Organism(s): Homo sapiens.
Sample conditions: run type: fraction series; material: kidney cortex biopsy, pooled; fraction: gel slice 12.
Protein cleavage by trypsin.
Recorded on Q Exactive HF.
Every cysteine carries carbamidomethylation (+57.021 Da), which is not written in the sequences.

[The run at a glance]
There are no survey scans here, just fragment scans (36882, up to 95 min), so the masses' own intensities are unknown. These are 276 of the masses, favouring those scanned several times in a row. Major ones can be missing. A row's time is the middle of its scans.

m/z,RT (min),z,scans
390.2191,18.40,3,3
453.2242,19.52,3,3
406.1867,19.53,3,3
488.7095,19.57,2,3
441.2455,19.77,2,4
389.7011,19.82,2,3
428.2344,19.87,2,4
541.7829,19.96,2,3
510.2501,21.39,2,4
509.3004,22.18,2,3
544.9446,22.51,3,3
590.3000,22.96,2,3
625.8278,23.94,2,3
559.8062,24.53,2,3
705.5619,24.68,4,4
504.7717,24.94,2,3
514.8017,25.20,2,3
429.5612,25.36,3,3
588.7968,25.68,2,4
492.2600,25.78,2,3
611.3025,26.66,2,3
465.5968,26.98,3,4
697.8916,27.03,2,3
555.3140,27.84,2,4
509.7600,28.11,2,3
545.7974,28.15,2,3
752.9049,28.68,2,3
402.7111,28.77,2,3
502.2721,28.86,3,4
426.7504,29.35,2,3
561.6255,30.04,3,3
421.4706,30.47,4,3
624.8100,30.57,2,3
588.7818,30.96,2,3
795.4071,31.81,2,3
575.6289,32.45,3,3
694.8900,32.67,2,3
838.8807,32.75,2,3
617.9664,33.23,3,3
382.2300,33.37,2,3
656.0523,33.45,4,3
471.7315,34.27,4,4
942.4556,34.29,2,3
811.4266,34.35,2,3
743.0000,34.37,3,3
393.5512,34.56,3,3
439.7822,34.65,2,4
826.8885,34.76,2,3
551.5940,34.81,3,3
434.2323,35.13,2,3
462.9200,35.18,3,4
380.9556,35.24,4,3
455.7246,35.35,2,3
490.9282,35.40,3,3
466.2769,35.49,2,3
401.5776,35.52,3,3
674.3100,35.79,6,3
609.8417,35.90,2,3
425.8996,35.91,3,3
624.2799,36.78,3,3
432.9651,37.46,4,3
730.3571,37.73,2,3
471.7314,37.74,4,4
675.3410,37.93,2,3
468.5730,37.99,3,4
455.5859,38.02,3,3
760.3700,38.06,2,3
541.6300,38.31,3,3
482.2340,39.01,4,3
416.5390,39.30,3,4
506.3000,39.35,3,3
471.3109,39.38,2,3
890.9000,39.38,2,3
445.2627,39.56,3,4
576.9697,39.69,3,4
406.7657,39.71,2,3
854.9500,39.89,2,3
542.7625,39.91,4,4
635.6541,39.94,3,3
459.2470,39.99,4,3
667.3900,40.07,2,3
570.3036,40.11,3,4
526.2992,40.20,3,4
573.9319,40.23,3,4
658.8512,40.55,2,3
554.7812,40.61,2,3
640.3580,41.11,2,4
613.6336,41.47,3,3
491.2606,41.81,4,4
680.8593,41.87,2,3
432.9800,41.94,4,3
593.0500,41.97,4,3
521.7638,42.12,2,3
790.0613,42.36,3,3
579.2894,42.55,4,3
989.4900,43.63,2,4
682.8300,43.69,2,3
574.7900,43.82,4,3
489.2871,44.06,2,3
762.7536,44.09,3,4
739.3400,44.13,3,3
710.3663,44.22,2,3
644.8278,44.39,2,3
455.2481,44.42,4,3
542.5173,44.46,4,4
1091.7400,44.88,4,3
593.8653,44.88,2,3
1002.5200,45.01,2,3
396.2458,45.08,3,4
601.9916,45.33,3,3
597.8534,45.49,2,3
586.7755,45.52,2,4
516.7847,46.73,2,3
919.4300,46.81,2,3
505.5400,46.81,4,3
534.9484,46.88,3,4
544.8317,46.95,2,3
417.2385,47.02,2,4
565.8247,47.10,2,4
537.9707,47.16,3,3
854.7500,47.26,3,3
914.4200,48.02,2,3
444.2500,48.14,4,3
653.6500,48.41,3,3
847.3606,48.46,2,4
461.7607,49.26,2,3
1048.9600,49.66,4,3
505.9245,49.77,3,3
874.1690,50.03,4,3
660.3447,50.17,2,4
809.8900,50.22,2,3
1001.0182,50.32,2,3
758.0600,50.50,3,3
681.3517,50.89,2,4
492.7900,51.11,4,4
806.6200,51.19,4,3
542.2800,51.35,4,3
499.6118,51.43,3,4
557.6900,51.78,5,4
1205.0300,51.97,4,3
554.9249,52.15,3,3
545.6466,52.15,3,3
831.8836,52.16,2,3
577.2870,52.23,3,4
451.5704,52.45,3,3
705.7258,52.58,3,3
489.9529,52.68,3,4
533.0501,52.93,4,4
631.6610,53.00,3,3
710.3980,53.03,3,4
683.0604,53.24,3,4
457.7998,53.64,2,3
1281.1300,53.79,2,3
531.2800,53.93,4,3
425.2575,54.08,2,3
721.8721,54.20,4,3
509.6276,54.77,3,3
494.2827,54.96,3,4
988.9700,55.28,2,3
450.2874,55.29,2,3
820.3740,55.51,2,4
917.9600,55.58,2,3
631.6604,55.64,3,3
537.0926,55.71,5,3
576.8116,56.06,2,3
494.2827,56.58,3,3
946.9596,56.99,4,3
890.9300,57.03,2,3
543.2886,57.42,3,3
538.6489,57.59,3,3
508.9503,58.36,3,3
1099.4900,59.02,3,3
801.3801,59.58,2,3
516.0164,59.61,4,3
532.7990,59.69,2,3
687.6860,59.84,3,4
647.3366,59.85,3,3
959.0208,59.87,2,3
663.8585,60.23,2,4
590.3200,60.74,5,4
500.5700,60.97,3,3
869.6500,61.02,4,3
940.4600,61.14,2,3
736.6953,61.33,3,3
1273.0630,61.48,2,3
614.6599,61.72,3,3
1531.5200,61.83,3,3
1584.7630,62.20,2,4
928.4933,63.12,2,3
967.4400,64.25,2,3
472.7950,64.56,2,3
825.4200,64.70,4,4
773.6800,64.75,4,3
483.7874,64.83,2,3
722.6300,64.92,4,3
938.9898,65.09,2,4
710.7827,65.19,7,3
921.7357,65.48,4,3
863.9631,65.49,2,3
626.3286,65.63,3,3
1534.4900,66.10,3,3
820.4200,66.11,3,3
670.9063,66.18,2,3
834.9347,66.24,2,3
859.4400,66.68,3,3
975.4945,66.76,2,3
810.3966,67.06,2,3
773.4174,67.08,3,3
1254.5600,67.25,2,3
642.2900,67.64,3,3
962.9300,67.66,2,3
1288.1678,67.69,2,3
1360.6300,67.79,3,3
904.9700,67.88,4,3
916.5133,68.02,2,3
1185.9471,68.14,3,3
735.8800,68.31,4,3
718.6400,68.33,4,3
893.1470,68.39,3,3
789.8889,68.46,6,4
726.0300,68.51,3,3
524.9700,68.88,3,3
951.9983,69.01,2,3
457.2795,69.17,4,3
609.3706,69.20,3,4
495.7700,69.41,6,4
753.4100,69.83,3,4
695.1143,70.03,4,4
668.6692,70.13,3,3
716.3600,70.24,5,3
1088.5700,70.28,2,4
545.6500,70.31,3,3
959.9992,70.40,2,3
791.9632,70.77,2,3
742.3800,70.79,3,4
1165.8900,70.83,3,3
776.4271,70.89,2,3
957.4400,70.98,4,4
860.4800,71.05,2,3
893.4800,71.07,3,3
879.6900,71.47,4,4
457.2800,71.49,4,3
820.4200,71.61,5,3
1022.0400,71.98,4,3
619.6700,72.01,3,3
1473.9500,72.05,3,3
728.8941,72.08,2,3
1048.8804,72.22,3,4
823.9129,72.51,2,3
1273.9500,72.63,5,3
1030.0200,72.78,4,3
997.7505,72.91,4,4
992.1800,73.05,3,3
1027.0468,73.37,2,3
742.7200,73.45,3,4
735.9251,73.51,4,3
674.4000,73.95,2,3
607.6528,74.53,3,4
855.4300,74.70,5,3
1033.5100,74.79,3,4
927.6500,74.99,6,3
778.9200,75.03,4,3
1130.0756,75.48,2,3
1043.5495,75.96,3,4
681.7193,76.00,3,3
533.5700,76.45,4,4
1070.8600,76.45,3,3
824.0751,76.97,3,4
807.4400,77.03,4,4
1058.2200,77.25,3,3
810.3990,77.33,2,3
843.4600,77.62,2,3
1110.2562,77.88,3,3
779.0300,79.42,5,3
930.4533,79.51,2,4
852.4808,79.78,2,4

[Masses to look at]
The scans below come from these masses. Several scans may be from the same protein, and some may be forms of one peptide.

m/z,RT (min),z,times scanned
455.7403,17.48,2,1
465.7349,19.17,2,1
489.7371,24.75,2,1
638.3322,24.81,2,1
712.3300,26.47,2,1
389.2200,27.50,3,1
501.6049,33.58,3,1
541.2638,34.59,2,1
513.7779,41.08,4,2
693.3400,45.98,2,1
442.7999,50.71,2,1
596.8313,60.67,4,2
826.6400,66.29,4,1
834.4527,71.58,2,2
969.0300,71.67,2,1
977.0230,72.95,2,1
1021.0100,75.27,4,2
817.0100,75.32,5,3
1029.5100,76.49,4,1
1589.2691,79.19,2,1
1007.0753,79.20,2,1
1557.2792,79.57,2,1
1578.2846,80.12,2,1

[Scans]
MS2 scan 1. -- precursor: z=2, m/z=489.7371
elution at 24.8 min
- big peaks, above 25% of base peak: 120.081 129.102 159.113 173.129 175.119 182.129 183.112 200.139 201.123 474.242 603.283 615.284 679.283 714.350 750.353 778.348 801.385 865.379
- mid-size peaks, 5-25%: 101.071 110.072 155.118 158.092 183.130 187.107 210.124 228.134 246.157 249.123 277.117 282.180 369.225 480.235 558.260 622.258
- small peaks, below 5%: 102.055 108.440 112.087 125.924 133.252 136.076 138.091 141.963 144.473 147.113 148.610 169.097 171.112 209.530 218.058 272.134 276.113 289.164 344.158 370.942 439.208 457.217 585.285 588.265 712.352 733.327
Assignment: ISVGGNM[Oxidation]ER (99%)
Fragment ions:
m/z 679.283: y6
m/z 615.284: y6-64
m/z 801.385: y8-64
m/z 183.112: b2-18
m/z 175.119: y1
m/z 714.350: y7-64
m/z 201.123: b2
m/z 173.129: a2
m/z 865.379: y8
m/z 778.348: y7
m/z 558.260: y5-64
m/z 622.258: y5
m/z 282.180: b3-18
m/z 158.092: y1-17
m/z 112.087: imm R-17
m/z 102.055: imm E

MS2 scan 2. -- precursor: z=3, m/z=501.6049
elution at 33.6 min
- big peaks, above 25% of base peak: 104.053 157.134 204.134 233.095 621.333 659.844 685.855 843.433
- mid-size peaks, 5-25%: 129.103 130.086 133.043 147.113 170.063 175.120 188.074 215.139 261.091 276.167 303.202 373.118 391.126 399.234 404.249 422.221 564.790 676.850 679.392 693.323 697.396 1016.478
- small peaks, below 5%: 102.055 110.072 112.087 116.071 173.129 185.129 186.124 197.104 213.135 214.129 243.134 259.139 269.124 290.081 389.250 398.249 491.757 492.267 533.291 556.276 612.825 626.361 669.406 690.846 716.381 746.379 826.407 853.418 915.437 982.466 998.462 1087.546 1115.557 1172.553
Assignment: ALGRPTTLCETVGK (99%)
Fragment ions:
m/z 157.134: a2
m/z 204.134: y2
m/z 659.844: y12(2+)
m/z 129.103: y1-18
m/z 693.323: y6
m/z 373.118: int CET-18
m/z 679.392: b7-18
m/z 697.396: b7
m/z 147.113: y1
m/z 130.086: y1-17
m/z 133.043: imm C(cam)
m/z 303.202: y3
m/z 404.249: y4
m/z 391.126: int CET
m/z 533.291: y5
m/z 1087.546: y10-18
m/z 102.055: imm E
m/z 185.129: b2
m/z 669.406: a7
m/z 716.381: y13(2+)
m/z 186.124: y2-18
m/z 398.249: b4
m/z 112.087: imm R-17

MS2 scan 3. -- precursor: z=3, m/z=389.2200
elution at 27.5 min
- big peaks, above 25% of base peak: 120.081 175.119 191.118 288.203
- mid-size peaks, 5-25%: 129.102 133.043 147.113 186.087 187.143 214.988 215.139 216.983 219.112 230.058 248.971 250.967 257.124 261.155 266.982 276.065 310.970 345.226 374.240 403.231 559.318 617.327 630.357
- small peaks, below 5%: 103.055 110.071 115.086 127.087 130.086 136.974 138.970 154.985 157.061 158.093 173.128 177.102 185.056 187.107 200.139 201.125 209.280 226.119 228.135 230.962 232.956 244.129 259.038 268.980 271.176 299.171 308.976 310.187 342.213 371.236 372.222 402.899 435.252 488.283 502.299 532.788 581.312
Assignment: none found

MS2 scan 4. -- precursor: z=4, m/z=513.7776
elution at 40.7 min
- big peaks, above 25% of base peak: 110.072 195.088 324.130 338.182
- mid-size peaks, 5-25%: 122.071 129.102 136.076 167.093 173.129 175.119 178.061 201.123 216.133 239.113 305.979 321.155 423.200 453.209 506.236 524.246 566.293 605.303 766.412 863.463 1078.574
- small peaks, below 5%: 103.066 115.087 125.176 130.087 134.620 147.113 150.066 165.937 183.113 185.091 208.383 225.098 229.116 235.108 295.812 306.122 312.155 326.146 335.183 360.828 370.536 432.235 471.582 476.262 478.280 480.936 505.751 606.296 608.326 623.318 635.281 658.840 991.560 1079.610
Assignment: GHEVTVLTHSKPSLIDYR (99%)
Fragment ions:
m/z 338.182: y2
m/z 195.088: b2
m/z 110.072: imm H
m/z 324.130: b3
m/z 863.463: y7
m/z 453.209: y3
m/z 167.093: a2
m/z 201.123: int VT
m/z 175.119: y1
m/z 566.293: y4
m/z 605.303: b6-18
m/z 239.113: int TH
m/z 506.236: b5-18
m/z 136.076: imm Y
m/z 524.246: b5
m/z 766.412: y6
m/z 423.200: b4
m/z 173.129: int VT-28
m/z 216.133: int SK
m/z 321.155: y2-17
m/z 183.113: int VT-18
m/z 623.318: b6
m/z 225.098: int HS
m/z 991.560: y8
m/z 608.326: y10(2+)
m/z 306.122: b3-18
m/z 229.116: int EV
m/z 185.091: int PS
m/z 326.146: int THS
m/z 432.235: y7(2+)

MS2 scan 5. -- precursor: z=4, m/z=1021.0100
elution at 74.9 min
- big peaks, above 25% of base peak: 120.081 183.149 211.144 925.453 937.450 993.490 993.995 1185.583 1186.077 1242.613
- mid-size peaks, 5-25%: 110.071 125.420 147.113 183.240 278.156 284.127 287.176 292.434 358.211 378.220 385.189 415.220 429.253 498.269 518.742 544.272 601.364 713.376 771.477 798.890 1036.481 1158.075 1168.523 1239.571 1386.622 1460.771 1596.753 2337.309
Assignment: AFITHGGANGIYEAIYHGIPM[Oxidation]VGVPLFADQPDNIAHMK (90%)
Fragment ions:
m/z 925.453: y8
m/z 993.995: b19(2+) M+1
m/z 993.490: b19(2+)
m/z 120.081: imm F
m/z 211.144: int IP
m/z 183.149: int IP-28
m/z 1185.583: b12-17
m/z 1386.622: y12
m/z 1168.523: y10
m/z 358.211: int PLF
m/z 1239.571: y11
m/z 798.890: y14(2+)
m/z 1036.481: y9-17
m/z 415.220: y3
m/z 713.376: y6
m/z 110.071: imm H
m/z 1596.753: y14
m/z 278.156: y2
m/z 544.272: int PLFAD
m/z 518.742: y9-17(2+)
m/z 147.113: y1

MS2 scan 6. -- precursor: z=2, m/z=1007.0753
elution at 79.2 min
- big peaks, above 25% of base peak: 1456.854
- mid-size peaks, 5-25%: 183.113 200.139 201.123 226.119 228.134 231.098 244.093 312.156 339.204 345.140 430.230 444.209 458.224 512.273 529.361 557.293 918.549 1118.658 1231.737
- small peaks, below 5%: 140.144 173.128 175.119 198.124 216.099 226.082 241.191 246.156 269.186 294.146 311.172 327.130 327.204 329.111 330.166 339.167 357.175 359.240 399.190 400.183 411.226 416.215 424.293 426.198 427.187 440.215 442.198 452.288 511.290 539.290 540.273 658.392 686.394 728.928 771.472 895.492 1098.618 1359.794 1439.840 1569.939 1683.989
Assignment: VTENIPQIISFIEGIIAR (99%)
Fragment ions:
m/z 1456.854: y13
m/z 444.209: b4
m/z 1118.658: y10
m/z 226.119: int PQ
m/z 345.140: int TEN
m/z 339.204: int IPQ
m/z 557.293: b5
m/z 244.093: int EN
m/z 201.123: b2
m/z 1231.737: y11
m/z 458.224: int TENI
m/z 312.156: b3-18
m/z 183.113: b2-18
m/z 200.139: int NI-28
m/z 228.134: int NI
m/z 918.549: y8
m/z 231.098: int TE
m/z 658.392: y6
m/z 175.119: y1
m/z 357.175: int ENI
m/z 452.288: int IPQI
m/z 771.472: y7
m/z 359.240: y3
m/z 1359.794: y12
m/z 173.128: a2
m/z 416.215: a4
m/z 226.082: int EN-18
m/z 426.198: b4-18
m/z 728.928: y13(2+)
m/z 330.166: b3
m/z 246.156: y2
m/z 427.187: b4-17
m/z 1569.939: y14
m/z 339.167: int ENI-18
m/z 198.124: int PQ-28
m/z 327.130: int TEN-18
m/z 895.492: b8
m/z 216.099: int EN-28
m/z 1683.989: y15

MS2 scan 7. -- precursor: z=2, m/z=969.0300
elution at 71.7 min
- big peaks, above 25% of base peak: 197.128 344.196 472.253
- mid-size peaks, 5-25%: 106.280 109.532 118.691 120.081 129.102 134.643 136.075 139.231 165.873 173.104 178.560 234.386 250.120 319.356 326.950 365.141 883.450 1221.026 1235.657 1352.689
Assignment: [Delta:H(2)C(2)]-LGFAGLVQEISFGTTKDK (40%)
Fragment ions:
m/z 472.253: b5
m/z 344.196: b3
m/z 197.128: b2
m/z 883.450: y8
m/z 129.102: y1-18
m/z 1352.689: y12
m/z 120.081: imm F

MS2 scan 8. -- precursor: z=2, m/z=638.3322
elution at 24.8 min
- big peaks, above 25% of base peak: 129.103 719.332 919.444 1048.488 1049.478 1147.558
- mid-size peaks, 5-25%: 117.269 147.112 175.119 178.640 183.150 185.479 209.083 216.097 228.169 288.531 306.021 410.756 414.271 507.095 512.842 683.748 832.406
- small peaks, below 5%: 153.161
Assignment: KVESLSQEAER (99%)
Fragment ions:
m/z 1048.488: y9
m/z 919.444: y8
m/z 1147.558: y10
m/z 719.332: y6
m/z 175.119: y1
m/z 832.406: y7
m/z 228.169: b2
m/z 216.097: int SQ

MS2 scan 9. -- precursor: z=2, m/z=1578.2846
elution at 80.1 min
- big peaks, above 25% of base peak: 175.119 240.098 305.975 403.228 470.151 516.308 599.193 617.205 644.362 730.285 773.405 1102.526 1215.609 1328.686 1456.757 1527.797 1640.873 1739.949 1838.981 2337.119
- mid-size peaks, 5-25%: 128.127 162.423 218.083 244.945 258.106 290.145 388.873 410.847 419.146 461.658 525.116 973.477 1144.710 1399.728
Assignment: [Acetyl]-SQDDEIGDGTTGVVVLAGALLEEAEQLLDR (85%)
Fragment ions:
m/z 617.205: b5
m/z 1456.757: y13
m/z 599.193: b5-18
m/z 1527.797: y14
m/z 175.119: y1
m/z 1640.873: y15
m/z 1215.609: y10
m/z 240.098: b2-18
m/z 470.151: b4-18
m/z 403.228: y3
m/z 644.362: y5
m/z 1328.686: y11
m/z 1838.981: y17
m/z 730.285: b6
m/z 773.405: y6
m/z 1102.526: y9
m/z 516.308: y4
m/z 1739.949: y16
m/z 1399.728: y12
m/z 973.477: y8
m/z 290.145: y2
m/z 258.106: b2

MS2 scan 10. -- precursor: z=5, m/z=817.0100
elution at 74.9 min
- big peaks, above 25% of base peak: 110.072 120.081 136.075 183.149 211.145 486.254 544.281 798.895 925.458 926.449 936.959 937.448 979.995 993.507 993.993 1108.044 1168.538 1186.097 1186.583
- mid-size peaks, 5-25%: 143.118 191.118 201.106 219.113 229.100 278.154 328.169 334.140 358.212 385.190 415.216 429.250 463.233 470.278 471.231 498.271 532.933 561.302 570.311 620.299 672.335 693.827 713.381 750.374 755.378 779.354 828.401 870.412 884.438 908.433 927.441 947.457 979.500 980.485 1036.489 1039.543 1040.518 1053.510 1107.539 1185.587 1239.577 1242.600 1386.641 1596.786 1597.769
Same neutral mass as scan 5, at another charge and at about the same time. The peaks in common include that scan's y3, y6, y8, y10, y11, y12, y14 and y14(2+).
Assignment: AFITHGGANGIYEAIYHGIPM[Oxidation]VGVPLFADQPDNIAHMK (99%)
Fragment ions:
m/z 798.895: y14(2+)
m/z 925.458: y8
m/z 211.145: int IP
m/z 183.149: int IP-28
m/z 926.449: b10
m/z 120.081: imm F
m/z 993.507: b19(2+)
m/z 486.254: y4
m/z 136.075: imm Y
m/z 936.959: b18(2+)
m/z 544.281: int PLFAD
m/z 1168.538: y10
m/z 110.072: imm H
m/z 463.233: y8(2+)
m/z 358.212: int PLF
m/z 219.113: b2
m/z 693.827: y12(2+)
m/z 191.118: a2
m/z 278.154: y2
m/z 1239.577: y11
m/z 1386.641: y12
m/z 1036.489: y9-17
m/z 672.335: int PLFADQ
m/z 1185.587: b12-17
m/z 415.216: y3
m/z 755.378: b8
m/z 532.933: y14(3+)
m/z 201.106: b2-18
m/z 713.381: y6
m/z 334.140: int FAD
m/z 908.433: b17(2+)
m/z 429.250: int PLFA
m/z 828.401: y7
m/z 750.374: y13(2+)
m/z 1596.786: y14
m/z 570.311: b5
m/z 1039.543: b11
m/z 620.299: y11(2+)
m/z 1053.510: y9
m/z 1597.769: y29-18(2+)

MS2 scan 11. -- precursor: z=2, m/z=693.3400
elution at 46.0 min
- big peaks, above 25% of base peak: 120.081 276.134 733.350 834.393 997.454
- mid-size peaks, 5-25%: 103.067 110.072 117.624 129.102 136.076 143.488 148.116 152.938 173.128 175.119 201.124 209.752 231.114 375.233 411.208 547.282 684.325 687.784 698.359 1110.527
Assignment: AGFLYTGEGDTVR (99%)
Fragment ions:
m/z 120.081: imm F
m/z 997.454: y9
m/z 834.393: y8
m/z 276.134: b3
m/z 733.350: y7
m/z 175.119: y1
m/z 136.076: imm Y
m/z 375.233: y3
m/z 1110.527: y10
m/z 547.282: y5
m/z 201.124: int TV
m/z 684.325: prec-18(2+)
m/z 173.128: int TV-28

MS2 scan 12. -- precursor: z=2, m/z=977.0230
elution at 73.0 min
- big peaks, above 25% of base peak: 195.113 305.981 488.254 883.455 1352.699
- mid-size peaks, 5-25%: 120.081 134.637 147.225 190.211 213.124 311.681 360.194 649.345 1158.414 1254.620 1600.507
Assignment: [Acetyl]-LGFAGLVQEISFGTTKDK (40%)
Fragment ions:
m/z 488.254: b5
m/z 195.113: b2-18
m/z 883.455: y8
m/z 1352.699: y12
m/z 360.194: b3
m/z 649.345: y6
m/z 120.081: imm F
m/z 213.124: b2

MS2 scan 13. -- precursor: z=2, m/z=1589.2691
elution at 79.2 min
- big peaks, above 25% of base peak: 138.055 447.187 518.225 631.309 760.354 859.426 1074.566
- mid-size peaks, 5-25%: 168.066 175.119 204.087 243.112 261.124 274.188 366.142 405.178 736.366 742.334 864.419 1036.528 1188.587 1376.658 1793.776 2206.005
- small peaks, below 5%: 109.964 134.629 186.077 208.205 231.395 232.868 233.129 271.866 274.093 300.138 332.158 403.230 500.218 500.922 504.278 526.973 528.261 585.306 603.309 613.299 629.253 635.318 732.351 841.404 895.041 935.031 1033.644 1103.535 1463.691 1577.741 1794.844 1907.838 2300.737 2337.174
Assignment: [Acetyl]-AFADALEVIPMALSENSGMNPIQTMTEVR (90%)
Fragment ions:
m/z 518.225: b5
m/z 760.354: b7
m/z 631.309: b6
m/z 447.187: b4
m/z 859.426: b8
m/z 1074.566: y9
m/z 1188.587: y10
m/z 736.366: y6
m/z 274.188: y2
m/z 864.419: y7
m/z 2206.005: y20
m/z 175.119: y1
m/z 742.334: b7-18
m/z 243.112: b2-18
m/z 405.178: int FADA
m/z 261.124: b2
m/z 1376.658: y12
m/z 504.278: y4
m/z 613.299: b6-18
m/z 300.138: int PMA
m/z 500.218: b5-18
m/z 233.129: a2
m/z 603.309: a6
m/z 1463.691: y13
m/z 1577.741: y14
m/z 732.351: a7
m/z 635.318: y5
m/z 332.158: b3
m/z 841.404: b8-18
m/z 403.230: y3
m/z 1103.535: y20(2+)

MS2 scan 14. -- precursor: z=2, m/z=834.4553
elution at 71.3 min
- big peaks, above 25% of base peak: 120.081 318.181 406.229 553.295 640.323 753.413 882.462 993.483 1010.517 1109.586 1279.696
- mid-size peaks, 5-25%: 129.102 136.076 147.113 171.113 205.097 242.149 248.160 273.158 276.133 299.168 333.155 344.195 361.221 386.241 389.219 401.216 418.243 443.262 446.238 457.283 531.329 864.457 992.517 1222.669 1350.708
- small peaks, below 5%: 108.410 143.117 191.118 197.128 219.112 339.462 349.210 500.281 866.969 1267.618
Assignment: LGFAGLVQEISFGTTK (99%)
Fragment ions:
m/z 120.081: imm F
m/z 1109.586: y10
m/z 640.323: y6
m/z 1010.517: y9
m/z 318.181: b3
m/z 1279.696: y12
m/z 882.462: y8
m/z 753.413: y7
m/z 993.483: y9-17
m/z 553.295: y5
m/z 406.229: y4
m/z 446.238: b5
m/z 418.243: a5
m/z 361.221: a4
m/z 129.102: y1-18
m/z 242.149: int AGL
m/z 248.160: y2
m/z 276.133: int GFA
m/z 1222.669: y11
m/z 333.155: int GFAG
m/z 147.113: y1
m/z 1350.708: y13
m/z 864.457: y8-18
m/z 171.113: b2
m/z 205.097: int GF
m/z 389.219: b4
m/z 992.517: y9-18
m/z 349.210: y3
m/z 219.112: int FA
m/z 191.118: int FA-28
m/z 143.117: a2

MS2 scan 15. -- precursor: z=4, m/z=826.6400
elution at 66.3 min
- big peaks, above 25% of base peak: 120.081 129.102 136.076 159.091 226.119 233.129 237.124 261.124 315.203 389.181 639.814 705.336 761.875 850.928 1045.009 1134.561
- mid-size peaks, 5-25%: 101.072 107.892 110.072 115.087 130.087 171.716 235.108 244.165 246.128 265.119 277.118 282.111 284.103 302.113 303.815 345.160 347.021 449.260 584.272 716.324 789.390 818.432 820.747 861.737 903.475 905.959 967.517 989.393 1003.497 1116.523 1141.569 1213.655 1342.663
Assignment: TYWDFEFPQPYQPNFEFVGGLHCKPAK via the M+1 peak (85%) / TYWDFEFPQ[Deamidated]PYQPNFEFVGGLHCKPAK (5%)
Fragment ions for the leading candidate:
m/z 237.124: a2
m/z 159.091: imm W
m/z 226.119: int PQ
m/z 120.081: imm F
m/z 850.928: y15(2+)
m/z 233.129: int PY-28
m/z 389.181: int QPY
m/z 129.102: y1-18
m/z 136.076: imm Y
m/z 315.203: y3
m/z 261.124: int PY
m/z 101.072: imm Q
m/z 967.517: y9
m/z 110.072: imm H
m/z 265.119: b2
m/z 277.118: int FE
m/z 905.959: y16-18(2+)
m/z 302.113: int WD
m/z 1213.655: y11
m/z 130.087: y1-17

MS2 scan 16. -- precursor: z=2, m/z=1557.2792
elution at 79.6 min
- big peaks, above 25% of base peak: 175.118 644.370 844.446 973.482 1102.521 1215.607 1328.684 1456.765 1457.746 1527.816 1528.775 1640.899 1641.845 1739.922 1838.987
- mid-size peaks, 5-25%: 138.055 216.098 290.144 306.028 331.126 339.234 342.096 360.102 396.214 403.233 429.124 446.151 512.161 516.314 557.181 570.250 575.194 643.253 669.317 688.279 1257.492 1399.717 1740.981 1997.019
Compared with scan 9, this peptide measures about 42.01 Da lighter. The peaks in common include scan 9's y10, y11, y12, y13, y14, y15, y16 and y17. Moved by the same mass: that scan's b2 to 216.098, b5 to 575.194, b6 to 688.279.
Assignment: SQDDEIGDGTTGVVVLAGALLEEAEQLLDR (99%)
Fragment ions:
m/z 1456.765: y13
m/z 1640.899: y15
m/z 1527.816: y14
m/z 1102.521: y9
m/z 1739.922: y16
m/z 175.118: y1
m/z 1215.607: y10
m/z 844.446: y7
m/z 1838.987: y17
m/z 1328.684: y11
m/z 644.370: y5
m/z 973.482: y8
m/z 557.181: b5-18
m/z 290.144: y2
m/z 575.194: b5
m/z 446.151: b4
m/z 516.314: y4
m/z 403.233: y3
m/z 1399.717: y12
m/z 216.098: b2
m/z 429.124: b4-17
m/z 360.102: int DDE
m/z 688.279: b6
m/z 331.126: b3

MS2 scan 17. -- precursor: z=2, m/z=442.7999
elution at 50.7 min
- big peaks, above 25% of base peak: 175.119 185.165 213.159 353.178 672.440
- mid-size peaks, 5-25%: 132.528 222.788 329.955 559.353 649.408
Assignment: VLLTVLAR (90%)
Fragment ions:
m/z 672.440: y6
m/z 185.165: a2
m/z 213.159: b2
m/z 175.119: y1
m/z 559.353: y5

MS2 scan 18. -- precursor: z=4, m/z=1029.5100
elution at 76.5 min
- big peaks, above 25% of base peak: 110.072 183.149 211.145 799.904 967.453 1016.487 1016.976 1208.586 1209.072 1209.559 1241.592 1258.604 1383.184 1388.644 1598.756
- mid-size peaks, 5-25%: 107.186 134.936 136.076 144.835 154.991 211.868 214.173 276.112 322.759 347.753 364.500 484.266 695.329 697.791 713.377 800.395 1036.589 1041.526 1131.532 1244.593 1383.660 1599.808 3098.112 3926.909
Assignment: AFITHGGMN[Deamidated]GIYEAIYHGVPMVGVPIFGDQLDNIAHMK via the M+1 peak (60%)
Fragment ions:
m/z 1016.976: b19(2+)
m/z 1258.604: b24(2+)
m/z 1209.072: b23(2+)
m/z 183.149: int PI-28
m/z 799.904: y14(2+)
m/z 1241.592: y11
m/z 967.453: b18(2+)
m/z 211.145: int PI
m/z 110.072: imm H
m/z 1388.644: y12
m/z 713.377: y6
m/z 136.076: imm Y
m/z 1041.526: y19(2+)

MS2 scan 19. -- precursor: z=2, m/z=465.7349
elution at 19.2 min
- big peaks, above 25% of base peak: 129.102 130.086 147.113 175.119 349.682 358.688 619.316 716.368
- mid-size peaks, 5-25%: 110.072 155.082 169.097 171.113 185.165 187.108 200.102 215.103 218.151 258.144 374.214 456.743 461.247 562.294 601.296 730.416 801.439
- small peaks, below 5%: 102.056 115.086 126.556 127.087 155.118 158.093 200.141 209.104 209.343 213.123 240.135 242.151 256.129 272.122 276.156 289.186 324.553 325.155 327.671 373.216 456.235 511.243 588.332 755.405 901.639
Assignment: VDPGTSAQR (99%)
Fragment ions:
m/z 619.316: y6
m/z 358.688: y7(2+)
m/z 716.368: y7
m/z 349.682: y7-18(2+)
m/z 175.119: y1
m/z 562.294: y5
m/z 155.082: int PG
m/z 461.247: y4
m/z 187.108: a2
m/z 215.103: b2
m/z 374.214: y3
m/z 200.102: int AQ
m/z 256.129: int PGT
m/z 127.087: int PG-28
m/z 158.093: y1-17

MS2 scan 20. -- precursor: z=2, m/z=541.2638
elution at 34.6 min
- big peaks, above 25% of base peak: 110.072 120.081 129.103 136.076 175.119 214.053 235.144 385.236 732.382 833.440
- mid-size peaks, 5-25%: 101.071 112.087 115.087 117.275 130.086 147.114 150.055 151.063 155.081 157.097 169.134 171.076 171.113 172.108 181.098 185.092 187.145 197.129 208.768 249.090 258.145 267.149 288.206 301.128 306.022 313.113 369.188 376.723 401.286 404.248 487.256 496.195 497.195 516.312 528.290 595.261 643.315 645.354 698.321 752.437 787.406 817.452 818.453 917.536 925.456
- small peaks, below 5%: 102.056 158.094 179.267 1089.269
Assignment: TM[Oxidation]TSEDLLR (99%)
Fragment ions:
m/z 175.119: y1
m/z 833.440: y7
m/z 732.382: y6
m/z 249.090: b2
m/z 401.286: y3
m/z 516.312: y4
m/z 185.092: b2-64
m/z 112.087: imm R-17
m/z 645.354: y5
m/z 288.206: y2
m/z 102.056: imm E
m/z 158.094: y1-17

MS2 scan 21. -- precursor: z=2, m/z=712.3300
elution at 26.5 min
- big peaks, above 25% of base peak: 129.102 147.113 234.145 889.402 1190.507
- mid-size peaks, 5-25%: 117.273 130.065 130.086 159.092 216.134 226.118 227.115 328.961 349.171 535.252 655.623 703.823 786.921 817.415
Assignment: SREVNSTDWDSK (90%)
Fragment ions:
m/z 234.145: y2
m/z 889.402: b8
m/z 1190.507: b10
m/z 129.102: y1-18
m/z 147.113: y1
m/z 159.092: imm W
m/z 535.252: y4
m/z 130.086: y1-17
m/z 349.171: y3
m/z 227.115: b2-17
m/z 216.134: y2-18

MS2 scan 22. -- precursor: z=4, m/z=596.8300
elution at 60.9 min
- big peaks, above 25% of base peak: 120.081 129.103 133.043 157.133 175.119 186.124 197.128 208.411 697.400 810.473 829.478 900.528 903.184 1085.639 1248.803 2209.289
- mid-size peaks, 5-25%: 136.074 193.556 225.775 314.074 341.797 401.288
Assignment: ALGRPTTLCETVGKAEIWLIR (90%)
Fragment ions:
m/z 900.528: y7
m/z 157.133: a2
m/z 133.043: imm C(cam)
m/z 1085.639: y9
m/z 697.400: b7
m/z 175.119: y1
m/z 186.124: int GK
m/z 810.473: b8
m/z 829.478: y6
m/z 401.288: y3

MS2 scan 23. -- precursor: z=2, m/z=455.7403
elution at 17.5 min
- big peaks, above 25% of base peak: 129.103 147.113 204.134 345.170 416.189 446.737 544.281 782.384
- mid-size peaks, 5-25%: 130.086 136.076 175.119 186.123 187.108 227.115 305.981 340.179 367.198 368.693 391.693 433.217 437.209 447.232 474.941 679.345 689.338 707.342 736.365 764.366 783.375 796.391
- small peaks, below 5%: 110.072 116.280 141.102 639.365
Assignment: SRGDKYGK (95%)
Fragment ions:
m/z 129.103: y1-18
m/z 446.737: prec-18(2+)
m/z 204.134: y2
m/z 416.189: b4
m/z 544.281: b5
m/z 147.113: y1
m/z 345.170: b6-18(2+)
m/z 136.076: imm Y
m/z 186.123: y2-18
m/z 764.366: b7
m/z 130.086: y1-17
m/z 227.115: b2-17
m/z 447.232: prec-17(2+)
m/z 367.198: y3
m/z 707.342: b6
m/z 689.338: b6-18
m/z 187.108: y2-17

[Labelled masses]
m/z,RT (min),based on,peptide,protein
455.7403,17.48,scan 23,SRGDKYGK,CARS2
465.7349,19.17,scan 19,VDPGTSAQR,NHERF4
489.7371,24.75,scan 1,ISVGGNM[Oxidation]ER,UGT2A3
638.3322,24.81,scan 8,KVESLSQEAER,CHMP7
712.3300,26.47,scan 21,SREVNSTDWDSK,CHMP7
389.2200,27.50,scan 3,unassigned,-
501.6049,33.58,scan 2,ALGRPTTLCETVGK,UGT2A3
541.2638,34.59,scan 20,TM[Oxidation]TSEDLLR,UGT2A3
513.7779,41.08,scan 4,GHEVTVLTHSKPSLIDYR,UGT2A3
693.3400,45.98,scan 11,AGFLYTGEGDTVR,XIAP
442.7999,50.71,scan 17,VLLTVLAR,NHERF4
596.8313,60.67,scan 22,ALGRPTTLCETVGKAEIWLIR,UGT2A3
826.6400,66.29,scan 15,TYWDFEFPQPYQPNFEFVGGLHCKPAK via the M+1 peak,UGT2A3
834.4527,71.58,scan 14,LGFAGLVQEISFGTTK,CCT5
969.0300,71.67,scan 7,[Delta:H(2)C(2)]-LGFAGLVQEISFGTTKDK (only a guess),"CCT5, if the peptide is right"
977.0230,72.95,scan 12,[Acetyl]-LGFAGLVQEISFGTTKDK (only a guess),"CCT5, if the peptide is right"
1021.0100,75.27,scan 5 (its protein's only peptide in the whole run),AFITHGGANGIYEAIYHGIPM[Oxidation]VGVPLFADQPDNIAHMK,UGT2B4 (rests on one peptide)
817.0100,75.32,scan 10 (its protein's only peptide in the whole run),AFITHGGANGIYEAIYHGIPM[Oxidation]VGVPLFADQPDNIAHMK,UGT2B4 (rests on one peptide)
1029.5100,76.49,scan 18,AFITHGGMN[Deamidated]GIYEAIYHGVPMVGVPIFGDQLDNIAHMK via the M+1 peak (uncertain),"UGT2A3, if the peptide is right"
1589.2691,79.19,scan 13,[Acetyl]-AFADALEVIPMALSENSGMNPIQTMTEVR,CCT5
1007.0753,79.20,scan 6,VTENIPQIISFIEGIIAR,CARS2
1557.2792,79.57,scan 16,SQDDEIGDGTTGVVVLAGALLEEAEQLLDR,CCT5
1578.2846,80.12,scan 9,[Acetyl]-SQDDEIGDGTTGVVVLAGALLEEAEQLLDR,CCT5

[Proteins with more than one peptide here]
- Scans 1, 2, 4, 15, 20 and 22: 6 peptides of UDP-glucuronosyltransferase 2A3 (UGT2A3, Q6UWM9). These scans cover residues 50-67, 172-180, 237-284 and 417-425 of its 527 residues. Scan 18 may belong here too.
- Scans 6 and 23: 2 peptides of Probable cysteine--tRNA ligase, mitochondrial (CARS2, Q9HA77). These scans cover residues 165-182 and 199-206 of its 564 residues.
- Scans 8 and 21: 2 peptides of Charged multivesicular body protein 7 (CHMP7, Q8WUX9). These scans cover residues 41-52 and 254-264 of its 453 residues.
- Scans 9, 13, 14 and 16: 3 peptides of T-complex protein 1 subunit epsilon (CCT5, P48643). These scans cover residues 97-126, 353-368 and 450-478 of its 541 residues. Scans 7 and 12 may belong here too.
- Scans 17 and 19: 2 peptides of Na(+)/H(+) exchange regulatory cofactor NHE-RF4 (NHERF4, Q86UT5). These scans cover residues 144-152 and 188-195 of its 571 residues.